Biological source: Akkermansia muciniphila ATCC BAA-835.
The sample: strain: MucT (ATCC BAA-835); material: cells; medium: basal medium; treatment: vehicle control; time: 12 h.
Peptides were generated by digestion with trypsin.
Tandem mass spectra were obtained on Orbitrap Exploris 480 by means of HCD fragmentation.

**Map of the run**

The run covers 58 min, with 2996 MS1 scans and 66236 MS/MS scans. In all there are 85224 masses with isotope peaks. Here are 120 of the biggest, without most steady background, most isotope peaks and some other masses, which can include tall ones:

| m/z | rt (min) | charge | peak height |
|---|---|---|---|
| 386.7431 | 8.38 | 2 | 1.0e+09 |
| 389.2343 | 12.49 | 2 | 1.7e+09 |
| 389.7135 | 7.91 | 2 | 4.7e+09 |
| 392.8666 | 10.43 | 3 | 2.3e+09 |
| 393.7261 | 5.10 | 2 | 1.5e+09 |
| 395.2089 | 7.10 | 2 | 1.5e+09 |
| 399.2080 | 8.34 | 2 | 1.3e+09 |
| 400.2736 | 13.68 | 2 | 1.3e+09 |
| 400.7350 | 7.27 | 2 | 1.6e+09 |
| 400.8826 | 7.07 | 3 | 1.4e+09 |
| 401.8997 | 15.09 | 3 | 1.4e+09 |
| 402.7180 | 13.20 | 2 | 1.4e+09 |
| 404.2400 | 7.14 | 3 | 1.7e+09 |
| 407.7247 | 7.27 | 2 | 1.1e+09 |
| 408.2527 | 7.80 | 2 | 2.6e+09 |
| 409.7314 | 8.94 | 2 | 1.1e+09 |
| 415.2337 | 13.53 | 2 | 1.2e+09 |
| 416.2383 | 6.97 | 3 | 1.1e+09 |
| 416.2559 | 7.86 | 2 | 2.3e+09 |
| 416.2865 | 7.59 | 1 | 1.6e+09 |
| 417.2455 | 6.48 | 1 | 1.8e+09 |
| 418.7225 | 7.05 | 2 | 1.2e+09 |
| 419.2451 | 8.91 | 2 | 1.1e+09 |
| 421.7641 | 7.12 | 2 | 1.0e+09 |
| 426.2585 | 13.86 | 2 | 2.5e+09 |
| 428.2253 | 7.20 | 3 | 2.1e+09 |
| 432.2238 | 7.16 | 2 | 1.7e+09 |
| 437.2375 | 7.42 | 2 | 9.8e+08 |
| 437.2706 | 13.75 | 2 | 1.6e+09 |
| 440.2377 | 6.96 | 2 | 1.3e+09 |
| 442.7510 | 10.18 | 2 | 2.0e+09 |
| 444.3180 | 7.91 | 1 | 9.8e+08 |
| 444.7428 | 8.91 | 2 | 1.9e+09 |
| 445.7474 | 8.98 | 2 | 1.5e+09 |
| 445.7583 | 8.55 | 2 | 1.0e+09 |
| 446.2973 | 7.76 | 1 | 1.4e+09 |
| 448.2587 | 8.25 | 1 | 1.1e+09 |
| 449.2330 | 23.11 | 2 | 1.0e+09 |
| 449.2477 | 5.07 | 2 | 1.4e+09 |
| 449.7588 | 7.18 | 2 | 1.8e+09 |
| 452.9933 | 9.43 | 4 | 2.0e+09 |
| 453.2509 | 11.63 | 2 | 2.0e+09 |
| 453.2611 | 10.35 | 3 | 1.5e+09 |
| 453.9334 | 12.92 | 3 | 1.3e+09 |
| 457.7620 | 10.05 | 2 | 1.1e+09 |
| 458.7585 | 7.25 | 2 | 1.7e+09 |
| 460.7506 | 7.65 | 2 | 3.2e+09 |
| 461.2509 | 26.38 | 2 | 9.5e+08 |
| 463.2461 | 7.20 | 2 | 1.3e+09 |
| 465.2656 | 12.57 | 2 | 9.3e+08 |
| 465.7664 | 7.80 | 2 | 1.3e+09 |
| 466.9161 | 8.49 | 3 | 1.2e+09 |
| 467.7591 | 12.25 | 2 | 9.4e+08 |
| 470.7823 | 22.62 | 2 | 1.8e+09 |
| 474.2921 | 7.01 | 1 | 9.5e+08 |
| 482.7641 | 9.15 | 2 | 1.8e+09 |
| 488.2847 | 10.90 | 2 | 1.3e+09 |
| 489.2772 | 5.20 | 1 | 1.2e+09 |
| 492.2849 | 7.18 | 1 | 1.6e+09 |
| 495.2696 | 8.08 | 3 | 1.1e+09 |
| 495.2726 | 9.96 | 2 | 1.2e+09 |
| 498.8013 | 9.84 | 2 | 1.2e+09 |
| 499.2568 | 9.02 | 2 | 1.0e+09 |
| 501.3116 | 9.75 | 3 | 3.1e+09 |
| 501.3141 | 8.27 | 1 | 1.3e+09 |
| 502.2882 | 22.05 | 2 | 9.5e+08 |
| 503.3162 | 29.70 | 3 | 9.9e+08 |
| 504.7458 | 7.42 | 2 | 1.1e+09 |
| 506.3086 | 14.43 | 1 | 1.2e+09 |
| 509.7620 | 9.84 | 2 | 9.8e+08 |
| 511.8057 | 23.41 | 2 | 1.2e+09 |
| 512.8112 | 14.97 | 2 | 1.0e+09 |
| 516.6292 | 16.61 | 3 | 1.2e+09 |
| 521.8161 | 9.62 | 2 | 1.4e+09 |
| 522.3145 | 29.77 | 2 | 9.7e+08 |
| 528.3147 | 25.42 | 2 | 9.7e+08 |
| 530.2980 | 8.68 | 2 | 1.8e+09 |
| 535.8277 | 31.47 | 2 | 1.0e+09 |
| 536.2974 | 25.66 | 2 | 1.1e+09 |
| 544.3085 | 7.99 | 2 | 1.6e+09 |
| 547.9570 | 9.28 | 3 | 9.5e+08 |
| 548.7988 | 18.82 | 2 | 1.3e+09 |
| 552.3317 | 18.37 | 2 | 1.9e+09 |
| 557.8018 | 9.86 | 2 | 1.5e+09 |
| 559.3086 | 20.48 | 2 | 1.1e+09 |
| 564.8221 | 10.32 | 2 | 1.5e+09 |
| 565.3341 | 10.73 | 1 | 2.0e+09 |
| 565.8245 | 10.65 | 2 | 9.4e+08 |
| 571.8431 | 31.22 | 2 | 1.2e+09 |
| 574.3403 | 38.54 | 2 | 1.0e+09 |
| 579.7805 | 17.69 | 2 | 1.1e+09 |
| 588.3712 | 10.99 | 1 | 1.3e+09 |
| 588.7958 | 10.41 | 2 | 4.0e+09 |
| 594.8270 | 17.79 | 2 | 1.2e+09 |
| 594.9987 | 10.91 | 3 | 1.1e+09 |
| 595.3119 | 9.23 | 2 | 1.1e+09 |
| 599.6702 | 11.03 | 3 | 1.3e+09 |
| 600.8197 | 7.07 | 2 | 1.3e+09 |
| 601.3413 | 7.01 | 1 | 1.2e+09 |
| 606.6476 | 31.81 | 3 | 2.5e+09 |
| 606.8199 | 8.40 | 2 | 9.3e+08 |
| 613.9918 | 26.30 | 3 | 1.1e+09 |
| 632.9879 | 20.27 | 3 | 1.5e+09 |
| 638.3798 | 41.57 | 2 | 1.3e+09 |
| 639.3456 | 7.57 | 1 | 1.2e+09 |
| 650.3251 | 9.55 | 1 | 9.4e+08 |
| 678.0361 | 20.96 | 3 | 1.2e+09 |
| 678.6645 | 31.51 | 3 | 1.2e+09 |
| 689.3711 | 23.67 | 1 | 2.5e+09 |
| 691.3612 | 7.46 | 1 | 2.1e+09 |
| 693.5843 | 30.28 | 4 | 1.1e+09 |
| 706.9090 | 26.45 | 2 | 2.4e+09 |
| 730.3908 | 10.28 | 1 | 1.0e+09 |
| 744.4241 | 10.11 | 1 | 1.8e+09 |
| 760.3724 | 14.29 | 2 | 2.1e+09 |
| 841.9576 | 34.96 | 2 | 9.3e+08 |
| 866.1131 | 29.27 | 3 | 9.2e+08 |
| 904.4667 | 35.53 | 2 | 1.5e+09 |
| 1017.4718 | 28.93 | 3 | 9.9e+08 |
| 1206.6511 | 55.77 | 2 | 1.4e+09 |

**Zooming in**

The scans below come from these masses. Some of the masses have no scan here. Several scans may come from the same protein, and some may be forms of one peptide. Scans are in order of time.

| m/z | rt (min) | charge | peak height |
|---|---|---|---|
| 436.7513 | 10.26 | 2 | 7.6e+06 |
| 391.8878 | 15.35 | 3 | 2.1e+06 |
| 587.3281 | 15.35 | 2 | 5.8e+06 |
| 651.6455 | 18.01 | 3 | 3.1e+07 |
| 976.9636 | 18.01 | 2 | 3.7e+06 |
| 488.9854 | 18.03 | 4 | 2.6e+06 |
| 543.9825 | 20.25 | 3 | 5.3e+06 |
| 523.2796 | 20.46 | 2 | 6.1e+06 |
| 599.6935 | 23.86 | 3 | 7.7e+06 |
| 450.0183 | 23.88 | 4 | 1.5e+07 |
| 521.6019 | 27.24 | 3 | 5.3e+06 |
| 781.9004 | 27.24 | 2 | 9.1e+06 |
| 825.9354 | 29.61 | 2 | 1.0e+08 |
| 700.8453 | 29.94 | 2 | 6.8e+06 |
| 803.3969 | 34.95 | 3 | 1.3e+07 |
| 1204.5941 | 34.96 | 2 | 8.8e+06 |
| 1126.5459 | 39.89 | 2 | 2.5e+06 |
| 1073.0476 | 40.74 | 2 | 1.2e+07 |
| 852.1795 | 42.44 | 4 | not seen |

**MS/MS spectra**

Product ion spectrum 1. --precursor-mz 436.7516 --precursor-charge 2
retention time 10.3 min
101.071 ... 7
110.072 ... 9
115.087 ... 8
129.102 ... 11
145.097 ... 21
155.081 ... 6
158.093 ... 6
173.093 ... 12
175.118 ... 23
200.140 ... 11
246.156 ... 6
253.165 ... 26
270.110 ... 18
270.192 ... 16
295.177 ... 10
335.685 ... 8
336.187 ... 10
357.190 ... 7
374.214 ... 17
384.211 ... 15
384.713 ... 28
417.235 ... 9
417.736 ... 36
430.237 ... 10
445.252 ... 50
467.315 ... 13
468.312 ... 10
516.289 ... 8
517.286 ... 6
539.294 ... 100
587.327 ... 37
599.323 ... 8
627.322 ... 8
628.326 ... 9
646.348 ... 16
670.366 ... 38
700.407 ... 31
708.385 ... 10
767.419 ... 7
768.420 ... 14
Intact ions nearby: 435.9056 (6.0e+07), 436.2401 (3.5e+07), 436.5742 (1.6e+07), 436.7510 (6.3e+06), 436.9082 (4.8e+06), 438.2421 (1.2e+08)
Sequences that fit:
- TALGQQVR	98%
Source protein: N-acetylmuramoyl-L-alanine amidase (Amuc_0664, B2UPW6)
Fragment ions:
Imm-Q	101.071
a2	145.097
b2-H2O	155.081
y1-NH3	158.093
b2	173.093
y1	175.118
y5	587.327
b6	599.323
y6	700.407

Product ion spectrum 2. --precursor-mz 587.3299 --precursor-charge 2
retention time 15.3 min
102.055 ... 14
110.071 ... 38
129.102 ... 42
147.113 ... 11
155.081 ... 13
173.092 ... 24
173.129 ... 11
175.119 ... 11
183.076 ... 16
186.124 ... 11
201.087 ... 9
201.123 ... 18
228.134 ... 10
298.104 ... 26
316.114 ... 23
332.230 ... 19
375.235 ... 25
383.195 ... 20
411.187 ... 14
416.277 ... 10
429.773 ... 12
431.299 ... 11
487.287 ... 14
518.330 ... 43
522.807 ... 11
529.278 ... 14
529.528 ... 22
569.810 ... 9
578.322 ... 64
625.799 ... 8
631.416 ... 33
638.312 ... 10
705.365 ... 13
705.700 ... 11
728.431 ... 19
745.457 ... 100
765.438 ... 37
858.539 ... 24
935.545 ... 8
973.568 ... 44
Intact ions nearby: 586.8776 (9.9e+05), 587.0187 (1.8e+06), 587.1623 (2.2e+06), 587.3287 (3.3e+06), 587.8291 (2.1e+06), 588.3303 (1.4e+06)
Sequences that fit:
- EADINLSVGKK	99%
Source protein: N-acetylmuramoyl-L-alanine amidase (Amuc_0664, B2UPW6)
Fragment ions:
a1	102.055
y1-H2O	129.102
y1	147.113
a2	173.092
int(LS-CO)	173.129
b2-H2O	183.076
int(GK)	186.124
b2	201.087
int(LS)	201.123
int(IN)	228.134
b3-H2O	298.104
b3	316.114
y3	332.230
b4-H2O	411.187
y8++	429.773
y4	431.299
y9++	487.287
y5	518.330
y10++	522.807
precursor-H2O++	578.322
y6	631.416
b6-H2O	638.312
y7-NH3	728.431
y7	745.457
y8	858.539
y9	973.568

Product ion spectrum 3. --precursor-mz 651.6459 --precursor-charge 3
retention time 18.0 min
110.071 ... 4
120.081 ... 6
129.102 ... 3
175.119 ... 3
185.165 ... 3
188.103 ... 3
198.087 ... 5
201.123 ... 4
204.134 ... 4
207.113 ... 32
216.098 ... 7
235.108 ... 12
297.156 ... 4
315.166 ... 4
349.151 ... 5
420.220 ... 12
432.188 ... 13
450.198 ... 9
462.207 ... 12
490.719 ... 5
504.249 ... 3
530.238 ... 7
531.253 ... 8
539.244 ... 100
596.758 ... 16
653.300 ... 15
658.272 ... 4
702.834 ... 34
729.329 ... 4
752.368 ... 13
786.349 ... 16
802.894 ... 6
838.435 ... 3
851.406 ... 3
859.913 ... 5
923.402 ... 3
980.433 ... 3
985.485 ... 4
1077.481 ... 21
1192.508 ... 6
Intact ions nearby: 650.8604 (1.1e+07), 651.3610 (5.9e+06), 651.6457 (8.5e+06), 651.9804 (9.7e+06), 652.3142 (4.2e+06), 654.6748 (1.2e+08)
Sequences that fit:
- SFNTVVIDPGHGGHDSGTR	99%
Source protein: N-acetylmuramoyl-L-alanine amidase (Amuc_0664, B2UPW6)
Fragment ions:
Imm-H	110.071
Imm-F	120.081
y1	175.119
int(NT-CO)	188.103
int(NT-H2O)	198.087
int(TV)	201.123
a2	207.113
int(NT)	216.098
b2	235.108
int(NTV-H2O)	297.156
int(NTV)	315.166
b3	349.151
y4	420.220
b4-H2O	432.188
b4	450.198
y9++	462.207
y10++	490.719
y11-H2O++	530.238
b5-H2O	531.253
y11++	539.244
y12++	596.758
y13++	653.300
y14++	702.834
y7	729.329
y15++	752.368
y8	786.349
y16++	802.894
y17-NH3++	851.406
y17++	859.913
y9	923.402
y10	980.433
y11	1077.481
y12	1192.508

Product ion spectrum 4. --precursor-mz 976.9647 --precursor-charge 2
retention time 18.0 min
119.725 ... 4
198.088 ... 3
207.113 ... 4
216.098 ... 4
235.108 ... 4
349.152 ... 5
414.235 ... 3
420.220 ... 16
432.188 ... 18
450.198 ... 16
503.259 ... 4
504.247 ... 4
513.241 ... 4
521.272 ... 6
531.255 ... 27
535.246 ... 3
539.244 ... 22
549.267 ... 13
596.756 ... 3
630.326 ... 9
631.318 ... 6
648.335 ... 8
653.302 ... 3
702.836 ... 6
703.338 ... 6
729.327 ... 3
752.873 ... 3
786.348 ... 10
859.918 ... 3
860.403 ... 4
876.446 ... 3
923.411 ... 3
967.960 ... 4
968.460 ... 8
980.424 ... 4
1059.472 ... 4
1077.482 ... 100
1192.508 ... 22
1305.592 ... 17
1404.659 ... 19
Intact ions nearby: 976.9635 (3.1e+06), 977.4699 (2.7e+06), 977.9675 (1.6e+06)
The same neutral mass as scan 3, in a different charge state and at about the same time. Shared peaks include scan 3's y10, y11, y11++, y12, y12++, y13++, y14++ and y17++.
Sequences that fit:
- SFNTVVIDPGHGGHDSGTR	99%
Source protein: N-acetylmuramoyl-L-alanine amidase (Amuc_0664, B2UPW6)
Fragment ions:
int(NT-H2O)	198.088
a2	207.113
int(NT)	216.098
b2	235.108
b3	349.152
int(NTVV)	414.235
y4	420.220
b4-H2O	432.188
b4	450.198
a5	521.272
b5-H2O	531.255
y5	535.246
y11++	539.244
b5	549.267
y12++	596.756
b6-H2O	630.326
b6	648.335
y13++	653.302
y14++	702.836
y14++ iso1	703.338
y7	729.327
y8	786.348
y17++	859.918
b8	876.446
y9	923.411
precursor-H2O++	967.960
precursor-H2O++ iso1	968.460
y10	980.424
y11-H2O	1059.472
y11	1077.482
y12	1192.508
y13	1305.592
y14	1404.659

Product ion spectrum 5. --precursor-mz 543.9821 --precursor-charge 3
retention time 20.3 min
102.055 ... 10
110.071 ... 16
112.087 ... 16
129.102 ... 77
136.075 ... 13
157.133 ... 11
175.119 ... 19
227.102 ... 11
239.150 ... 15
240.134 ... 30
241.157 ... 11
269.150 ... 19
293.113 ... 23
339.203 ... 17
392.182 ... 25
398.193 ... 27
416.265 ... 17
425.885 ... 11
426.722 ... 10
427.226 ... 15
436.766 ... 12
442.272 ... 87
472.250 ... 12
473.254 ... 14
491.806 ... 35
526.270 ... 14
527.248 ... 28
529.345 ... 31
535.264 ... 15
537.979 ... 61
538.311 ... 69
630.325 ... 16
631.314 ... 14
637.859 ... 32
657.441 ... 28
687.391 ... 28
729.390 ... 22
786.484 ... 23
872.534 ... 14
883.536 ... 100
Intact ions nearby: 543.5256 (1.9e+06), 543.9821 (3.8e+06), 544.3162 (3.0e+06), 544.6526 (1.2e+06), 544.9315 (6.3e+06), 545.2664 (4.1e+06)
Sequences that fit:
- QKVYEVPEKIQIR	99%
Source protein: N-acetylmuramoyl-L-alanine amidase (Amuc_0664, B2UPW6)
Fragment ions:
Imm-E	102.055
Imm-R-NH3	112.087
Imm-Y	136.075
y1	175.119
int(PE)	227.102
b2-H2O	239.150
b2-NH3	240.134
int(YE)	293.113
b3-NH3	339.203
int(VYE)	392.182
y3	416.265
y7++	442.272
y8++	491.806
y4	529.345
precursor-H2O+++	537.979
precursor-NH3+++	538.311
b5-H2O	630.325
b5-NH3	631.314
y10++	637.859
y5	657.441
y11++	687.391
b6-H2O	729.390
y6	786.484
y7	883.536

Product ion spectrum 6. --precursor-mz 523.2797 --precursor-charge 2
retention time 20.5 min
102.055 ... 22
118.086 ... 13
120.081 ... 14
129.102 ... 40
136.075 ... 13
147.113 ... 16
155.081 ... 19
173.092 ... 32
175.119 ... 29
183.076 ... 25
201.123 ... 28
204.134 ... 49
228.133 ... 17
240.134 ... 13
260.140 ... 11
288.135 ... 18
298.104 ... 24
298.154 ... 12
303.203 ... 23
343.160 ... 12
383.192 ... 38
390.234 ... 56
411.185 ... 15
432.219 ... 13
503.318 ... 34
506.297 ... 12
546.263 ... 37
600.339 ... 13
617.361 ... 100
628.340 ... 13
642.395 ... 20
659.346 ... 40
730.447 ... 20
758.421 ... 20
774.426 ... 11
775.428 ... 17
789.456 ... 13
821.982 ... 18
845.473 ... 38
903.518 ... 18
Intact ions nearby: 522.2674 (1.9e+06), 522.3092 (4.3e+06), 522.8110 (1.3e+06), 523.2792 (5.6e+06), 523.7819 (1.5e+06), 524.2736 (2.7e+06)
Against scan 2, this peptide measures about 128.10 Da lighter. Shared peaks include that scan's y1. Shifted by that mass: scan 2's y3 to 204.134 (y2 here), y4 to 303.203 (y3 here), y5 to 390.234 (y4 here), y6 to 503.318 (y5 here), y7 to 617.361 (y6 here).
Sequences that fit:
- EADINLSVGK	99%
Source protein: N-acetylmuramoyl-L-alanine amidase (Amuc_0664, B2UPW6)
Fragment ions:
a1	102.055
y1-H2O	129.102
y1	147.113
a2	173.092
b2-H2O	183.076
int(LS)	201.123
y2	204.134
int(IN)	228.133
b3-H2O	298.104
y3	303.203
int(DIN)	343.160
y4	390.234
b4-H2O	411.185
y5	503.318
y6-NH3	600.339
y6	617.361
y7	730.447
y8	845.473

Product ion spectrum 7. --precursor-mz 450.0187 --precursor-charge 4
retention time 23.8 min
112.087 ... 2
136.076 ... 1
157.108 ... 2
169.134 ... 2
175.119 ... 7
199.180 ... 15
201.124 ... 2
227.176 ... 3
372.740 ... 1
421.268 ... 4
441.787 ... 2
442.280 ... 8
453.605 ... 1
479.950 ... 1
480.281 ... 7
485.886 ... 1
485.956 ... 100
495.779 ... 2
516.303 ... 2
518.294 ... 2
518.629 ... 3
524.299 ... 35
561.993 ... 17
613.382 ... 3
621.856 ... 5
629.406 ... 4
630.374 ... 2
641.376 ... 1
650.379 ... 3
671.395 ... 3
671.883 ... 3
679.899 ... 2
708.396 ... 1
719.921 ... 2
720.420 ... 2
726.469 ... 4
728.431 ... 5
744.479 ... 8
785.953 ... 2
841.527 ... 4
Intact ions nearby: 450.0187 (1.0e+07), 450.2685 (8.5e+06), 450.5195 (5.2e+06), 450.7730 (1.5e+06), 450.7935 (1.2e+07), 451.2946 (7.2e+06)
Sequences that fit:
- IIDPVLRPTYIANRR	99%
Source protein: N-acetylmuramoyl-L-alanine amidase (Amuc_0664, B2UPW6)
Fragment ions:
Imm-R-NH3	112.087
Imm-Y	136.076
y1-H2O	157.108
y1	175.119
a2	199.180
b2	227.176
y11+++	453.605
y12+++	485.956
y8++	495.779
y4	516.303
y13+++	524.299
y14+++	561.993
y10-NH3++	621.856
y10++	630.374
b11++	641.376
y11-NH3++	671.395
y11++	679.899
y12-NH3++	719.921
y12-NH3++ iso1	720.420
y12++	728.431
y13++	785.953

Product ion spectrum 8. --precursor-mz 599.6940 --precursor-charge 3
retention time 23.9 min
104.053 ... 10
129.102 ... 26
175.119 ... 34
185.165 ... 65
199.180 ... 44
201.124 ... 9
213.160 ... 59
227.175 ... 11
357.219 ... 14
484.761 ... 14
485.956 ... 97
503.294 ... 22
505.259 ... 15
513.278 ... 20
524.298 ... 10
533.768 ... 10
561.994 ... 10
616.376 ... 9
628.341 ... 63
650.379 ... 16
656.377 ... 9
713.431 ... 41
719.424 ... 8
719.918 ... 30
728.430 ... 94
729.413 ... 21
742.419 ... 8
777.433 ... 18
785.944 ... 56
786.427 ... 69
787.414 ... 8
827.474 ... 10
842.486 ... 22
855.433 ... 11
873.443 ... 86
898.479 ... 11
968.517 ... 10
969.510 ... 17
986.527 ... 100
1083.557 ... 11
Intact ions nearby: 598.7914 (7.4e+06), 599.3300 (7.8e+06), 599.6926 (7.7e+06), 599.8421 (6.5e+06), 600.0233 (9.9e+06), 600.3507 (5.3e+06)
Same neutral mass as scan 7, at another charge and at about the same time. Shared peaks include that scan's b2, y1, y12++, y12+++, y13++, y13+++ and y14+++.
Sequences that fit:
- IIDPVLRPTYIANRR	90%
Source protein: N-acetylmuramoyl-L-alanine amidase (Amuc_0664, B2UPW6)
Fragment ions:
y1	175.119
a2	199.180
b2	227.175
y12+++	485.956
y13+++	524.298
y14+++	561.994
y12-H2O++	719.424
y12-NH3++	719.918
y12++	728.430
y13-NH3++	777.433
y13++	785.944
y14++	842.486
Likely co-fragmented peptide: EGLRNVTAGANPISLQR, charge 3, m/z 599.33; its peaks: y4 503.294, y5 616.376, y6 713.431, y7 827.474, b9 898.479, b10 969.510, b11 1083.557

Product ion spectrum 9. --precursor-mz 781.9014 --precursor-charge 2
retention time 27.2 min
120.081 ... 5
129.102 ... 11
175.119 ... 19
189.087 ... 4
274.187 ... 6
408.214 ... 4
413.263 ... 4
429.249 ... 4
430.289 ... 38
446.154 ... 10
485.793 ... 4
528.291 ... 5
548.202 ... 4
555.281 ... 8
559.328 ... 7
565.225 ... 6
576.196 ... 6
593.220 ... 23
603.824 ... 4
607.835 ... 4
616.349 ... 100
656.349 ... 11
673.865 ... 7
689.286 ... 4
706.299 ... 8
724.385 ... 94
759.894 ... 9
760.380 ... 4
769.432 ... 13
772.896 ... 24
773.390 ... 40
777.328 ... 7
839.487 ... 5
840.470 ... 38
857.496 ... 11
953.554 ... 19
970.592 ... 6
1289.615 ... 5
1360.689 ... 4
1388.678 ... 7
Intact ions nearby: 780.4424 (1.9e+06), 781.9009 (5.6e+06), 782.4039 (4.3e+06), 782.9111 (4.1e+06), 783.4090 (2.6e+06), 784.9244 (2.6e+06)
Sequences that fit:
- DTDNFIALQDRVR	99%
Source protein: N-acetylmuramoyl-L-alanine amidase (Amuc_0664, B2UPW6)
Fragment ions:
Imm-F	120.081
y1	175.119
a2	189.087
y2	274.187
y3-NH3	413.263
y7++	429.249
y3	430.289
b4	446.154
y8++	485.793
y4-NH3	528.291
y9++	559.328
a5	565.225
b5-NH3	576.196
b5	593.220
y10-NH3++	607.835
y10++	616.349
y5-NH3	656.349
y11++	673.865
b6	706.299
y12++	724.385
y6-NH3	769.432
precursor-H2O++	772.896
precursor-NH3++	773.390
y7-H2O	839.487
y7-NH3	840.470
y7	857.496
y8-NH3	953.554
b11	1289.615
a12	1360.689
b12	1388.678

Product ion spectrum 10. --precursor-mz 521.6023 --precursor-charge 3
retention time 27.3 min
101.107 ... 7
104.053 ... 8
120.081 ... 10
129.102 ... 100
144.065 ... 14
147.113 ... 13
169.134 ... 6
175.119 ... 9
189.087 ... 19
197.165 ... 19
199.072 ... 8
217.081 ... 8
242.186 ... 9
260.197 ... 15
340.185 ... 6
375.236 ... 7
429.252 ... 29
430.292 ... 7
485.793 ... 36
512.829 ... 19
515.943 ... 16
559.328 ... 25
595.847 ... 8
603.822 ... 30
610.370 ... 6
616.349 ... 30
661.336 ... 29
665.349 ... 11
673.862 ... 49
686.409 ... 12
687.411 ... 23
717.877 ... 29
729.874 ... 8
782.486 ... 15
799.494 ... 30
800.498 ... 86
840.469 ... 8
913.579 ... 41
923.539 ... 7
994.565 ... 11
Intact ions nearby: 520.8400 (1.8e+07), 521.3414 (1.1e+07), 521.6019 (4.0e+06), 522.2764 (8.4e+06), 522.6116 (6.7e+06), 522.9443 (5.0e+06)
The same neutral mass as scan 9, at another charge and at about the same time. Shared peaks include scan 9's y1, y3, y7++, y8++, y9++, y10++ and y11++.
Sequences that fit:
- DTDNFIALQDRVR	99%
Source protein: N-acetylmuramoyl-L-alanine amidase (Amuc_0664, B2UPW6)
Fragment ions:
Imm-F	120.081
y1	175.119
a2	189.087
b2-H2O	199.072
b2	217.081
y7++	429.252
y3	430.292
y8++	485.793
y9++	559.328
y10++	616.349
y11-NH3++	665.349
y11++	673.862
y7-NH3	840.469

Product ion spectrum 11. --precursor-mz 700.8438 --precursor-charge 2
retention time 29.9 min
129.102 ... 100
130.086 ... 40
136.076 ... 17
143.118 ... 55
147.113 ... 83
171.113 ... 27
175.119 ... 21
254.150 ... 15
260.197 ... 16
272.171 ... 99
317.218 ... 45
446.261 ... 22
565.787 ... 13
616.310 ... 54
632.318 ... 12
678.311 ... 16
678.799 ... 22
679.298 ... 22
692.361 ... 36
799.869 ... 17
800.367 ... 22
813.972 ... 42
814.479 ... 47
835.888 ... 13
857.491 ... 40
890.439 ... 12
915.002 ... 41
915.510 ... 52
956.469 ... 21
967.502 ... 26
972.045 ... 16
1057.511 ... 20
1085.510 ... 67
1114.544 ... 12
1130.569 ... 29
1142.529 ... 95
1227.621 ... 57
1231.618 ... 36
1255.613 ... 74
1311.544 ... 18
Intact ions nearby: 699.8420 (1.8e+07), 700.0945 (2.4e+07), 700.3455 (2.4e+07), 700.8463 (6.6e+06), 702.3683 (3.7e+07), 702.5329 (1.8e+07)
Sequences that fit: unidentified

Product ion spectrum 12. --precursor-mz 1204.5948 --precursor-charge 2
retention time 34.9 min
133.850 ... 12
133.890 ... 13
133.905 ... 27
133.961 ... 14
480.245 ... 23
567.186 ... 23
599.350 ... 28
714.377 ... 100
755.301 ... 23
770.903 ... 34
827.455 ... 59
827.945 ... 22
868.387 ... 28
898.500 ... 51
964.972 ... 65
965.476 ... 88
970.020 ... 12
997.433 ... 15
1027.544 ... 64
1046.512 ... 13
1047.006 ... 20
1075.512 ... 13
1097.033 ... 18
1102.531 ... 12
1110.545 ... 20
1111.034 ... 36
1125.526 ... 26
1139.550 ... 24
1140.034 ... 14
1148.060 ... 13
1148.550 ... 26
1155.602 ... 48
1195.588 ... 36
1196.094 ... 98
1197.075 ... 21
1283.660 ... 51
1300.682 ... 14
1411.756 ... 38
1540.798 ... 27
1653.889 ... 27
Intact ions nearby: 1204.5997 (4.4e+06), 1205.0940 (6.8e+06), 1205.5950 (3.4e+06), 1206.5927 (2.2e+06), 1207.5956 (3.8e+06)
Sequences that fit:
- RVTLEDLAEQQKEIGCDYGAGI	99%
Source protein: Transcriptional regulator, BadM/Rrf2 family (Amuc_2012, B2UP51)
Fragment ions:
y5	480.245
b5	599.350
b6	714.377
y8	755.301
b13++	770.903
b7	827.455
y9	868.387
b8	898.500
b17++	964.972
b17++ iso1	965.476
y10	997.433
b9	1027.544
b18++	1046.512
b18++ iso1	1047.006
y11	1125.526
b10	1155.602
precursor-H2O++	1195.588
precursor-H2O++ iso1	1196.094
b11	1283.660
b12	1411.756
b13	1540.798
b14	1653.889

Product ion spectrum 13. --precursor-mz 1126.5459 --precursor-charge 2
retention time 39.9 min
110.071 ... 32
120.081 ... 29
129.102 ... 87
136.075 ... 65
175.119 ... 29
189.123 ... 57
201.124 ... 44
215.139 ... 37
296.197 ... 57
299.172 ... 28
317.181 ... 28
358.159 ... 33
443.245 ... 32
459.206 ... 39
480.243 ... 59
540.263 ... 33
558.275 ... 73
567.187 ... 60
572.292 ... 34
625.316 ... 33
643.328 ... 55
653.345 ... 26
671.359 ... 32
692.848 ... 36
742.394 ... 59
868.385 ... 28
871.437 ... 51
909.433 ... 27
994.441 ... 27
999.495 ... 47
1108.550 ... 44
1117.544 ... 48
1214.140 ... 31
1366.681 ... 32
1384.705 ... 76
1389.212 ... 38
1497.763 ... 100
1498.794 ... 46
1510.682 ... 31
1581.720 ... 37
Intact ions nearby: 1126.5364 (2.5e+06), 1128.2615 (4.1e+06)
Compared with scan 12, this peptide measures about 156.10 Da lighter. Recurring here: scan 12's y5 and y9. Shifted by that mass: scan 12's b5 to 443.245 (b4 here), b6 to 558.275 (b5 here), b7 to 671.359 (b6 here), b8 to 742.394 (b7 here), b9 to 871.437 (b8 here).
Sequences that fit:
- VTLEDLAEQQKEIGCDYGAGI	99%
Source protein: Transcriptional regulator, BadM/Rrf2 family (Amuc_2012, B2UP51)
Fragment ions:
Imm-Y	136.075
y2	189.123
b2	201.124
int(TL)	215.139
b3-H2O	296.197
y4-H2O	299.172
y4	317.181
int(LED)	358.159
b4	443.245
int(TLED)	459.206
y5	480.243
b5-H2O	540.263
b5	558.275
b6-H2O	653.345
b6	671.359
b12++	692.848
b7	742.394
y9	868.385
b8	871.437
b9	999.495
precursor-H2O++	1117.544
b12-H2O	1366.681
b12	1384.705
b13	1497.763
y14	1510.682
y15	1581.720

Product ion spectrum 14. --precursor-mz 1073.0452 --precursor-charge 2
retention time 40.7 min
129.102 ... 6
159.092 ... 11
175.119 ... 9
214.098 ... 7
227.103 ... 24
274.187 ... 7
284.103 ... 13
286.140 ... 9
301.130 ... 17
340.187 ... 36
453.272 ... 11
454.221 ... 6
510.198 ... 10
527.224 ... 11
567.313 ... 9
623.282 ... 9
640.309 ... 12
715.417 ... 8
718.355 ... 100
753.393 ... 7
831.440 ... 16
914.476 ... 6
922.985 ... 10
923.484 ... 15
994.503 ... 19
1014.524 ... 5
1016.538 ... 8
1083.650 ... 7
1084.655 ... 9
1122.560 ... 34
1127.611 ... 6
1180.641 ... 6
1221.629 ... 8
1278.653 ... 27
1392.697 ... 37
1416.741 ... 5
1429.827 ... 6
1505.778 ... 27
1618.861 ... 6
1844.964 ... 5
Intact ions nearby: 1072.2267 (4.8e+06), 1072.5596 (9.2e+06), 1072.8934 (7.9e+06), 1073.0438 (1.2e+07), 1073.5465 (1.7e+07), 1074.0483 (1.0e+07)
Sequences that fit:
- WNPEIINGVQYIPMSEVR	99%
Source protein: N-acetylmuramoyl-L-alanine amidase (Amuc_0664, B2UPW6)
Fragment ions:
Imm-W	159.092
y1	175.119
int(PE)	227.103
y2	274.187
b2-NH3	284.103
b2	301.130
int(PEI)	340.187
int(PEII)	453.272
b4-NH3	510.198
b4	527.224
int(PEIIN)	567.313
b5-NH3	623.282
b5	640.309
y6	718.355
b6	753.393
y7	831.440
y16-NH3++	914.476
y16++	922.985
y16++ iso1	923.484
y8	994.503
y9	1122.560
y10	1221.629
y11	1278.653
y12	1392.697
y13	1505.778
y14	1618.861
y16	1844.964

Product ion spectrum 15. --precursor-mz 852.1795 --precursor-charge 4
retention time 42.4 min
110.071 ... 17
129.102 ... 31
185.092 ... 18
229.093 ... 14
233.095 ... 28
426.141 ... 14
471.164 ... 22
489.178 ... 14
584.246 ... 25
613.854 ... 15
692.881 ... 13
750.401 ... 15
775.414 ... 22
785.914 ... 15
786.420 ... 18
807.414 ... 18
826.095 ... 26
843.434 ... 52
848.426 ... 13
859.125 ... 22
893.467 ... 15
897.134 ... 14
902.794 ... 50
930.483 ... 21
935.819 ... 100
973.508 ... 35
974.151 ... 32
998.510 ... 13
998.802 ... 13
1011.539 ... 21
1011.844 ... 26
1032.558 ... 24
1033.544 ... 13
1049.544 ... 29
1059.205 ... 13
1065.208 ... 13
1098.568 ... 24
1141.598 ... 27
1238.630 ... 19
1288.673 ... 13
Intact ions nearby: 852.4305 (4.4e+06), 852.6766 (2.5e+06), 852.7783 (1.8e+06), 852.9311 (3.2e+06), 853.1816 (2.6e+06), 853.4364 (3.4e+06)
Sequences that fit: no peptide assigned

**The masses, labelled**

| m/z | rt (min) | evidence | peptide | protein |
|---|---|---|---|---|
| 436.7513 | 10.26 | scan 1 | TALGQQVR | N-acetylmuramoyl-L-alanine amidase (B2UPW6) |
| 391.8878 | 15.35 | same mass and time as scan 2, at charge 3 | EADINLSVGKK | N-acetylmuramoyl-L-alanine amidase (B2UPW6) |
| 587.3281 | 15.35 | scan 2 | EADINLSVGKK | N-acetylmuramoyl-L-alanine amidase (B2UPW6) |
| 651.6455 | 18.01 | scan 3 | SFNTVVIDPGHGGHDSGTR | N-acetylmuramoyl-L-alanine amidase (B2UPW6) |
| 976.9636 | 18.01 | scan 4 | SFNTVVIDPGHGGHDSGTR | N-acetylmuramoyl-L-alanine amidase (B2UPW6) |
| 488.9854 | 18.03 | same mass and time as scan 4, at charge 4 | SFNTVVIDPGHGGHDSGTR | N-acetylmuramoyl-L-alanine amidase (B2UPW6) |
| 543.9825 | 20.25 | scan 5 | QKVYEVPEKIQIR | N-acetylmuramoyl-L-alanine amidase (B2UPW6) |
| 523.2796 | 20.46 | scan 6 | EADINLSVGK | N-acetylmuramoyl-L-alanine amidase (B2UPW6) |
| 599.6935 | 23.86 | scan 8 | IIDPVLRPTYIANRR | N-acetylmuramoyl-L-alanine amidase (B2UPW6) |
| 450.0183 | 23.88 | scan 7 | IIDPVLRPTYIANRR | N-acetylmuramoyl-L-alanine amidase (B2UPW6) |
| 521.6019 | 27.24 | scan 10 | DTDNFIALQDRVR | N-acetylmuramoyl-L-alanine amidase (B2UPW6) |
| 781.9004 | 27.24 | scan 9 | DTDNFIALQDRVR | N-acetylmuramoyl-L-alanine amidase (B2UPW6) |
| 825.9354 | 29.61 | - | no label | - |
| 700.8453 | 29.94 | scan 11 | no label | - |
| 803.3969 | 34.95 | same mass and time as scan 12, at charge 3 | RVTLEDLAEQQKEIGCDYGAGI | Transcriptional regulator, BadM/Rrf2 family (B2UP51) |
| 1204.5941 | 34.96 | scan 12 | RVTLEDLAEQQKEIGCDYGAGI | Transcriptional regulator, BadM/Rrf2 family (B2UP51) |
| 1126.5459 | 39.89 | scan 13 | VTLEDLAEQQKEIGCDYGAGI | Transcriptional regulator, BadM/Rrf2 family (B2UP51) |
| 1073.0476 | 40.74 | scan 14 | WNPEIINGVQYIPMSEVR | N-acetylmuramoyl-L-alanine amidase (B2UPW6) |
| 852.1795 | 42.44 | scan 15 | no label | - |

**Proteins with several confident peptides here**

- Scans 1, 2, 3, 4, 5, 6, 7, 8, 9, 10 and 14: 8 peptides of N-acetylmuramoyl-L-alanine amidase (Amuc_0664, B2UPW6). These scans cover residues 29-46, 60-72, 111-144, 150-160, 177-189 and 329-336 of its 339 residues.
- Scans 12 and 13: 2 peptides of Transcriptional regulator, BadM/Rrf2 family (Amuc_2012, B2UP51). These scans cover residues 126-147 of its 147 residues.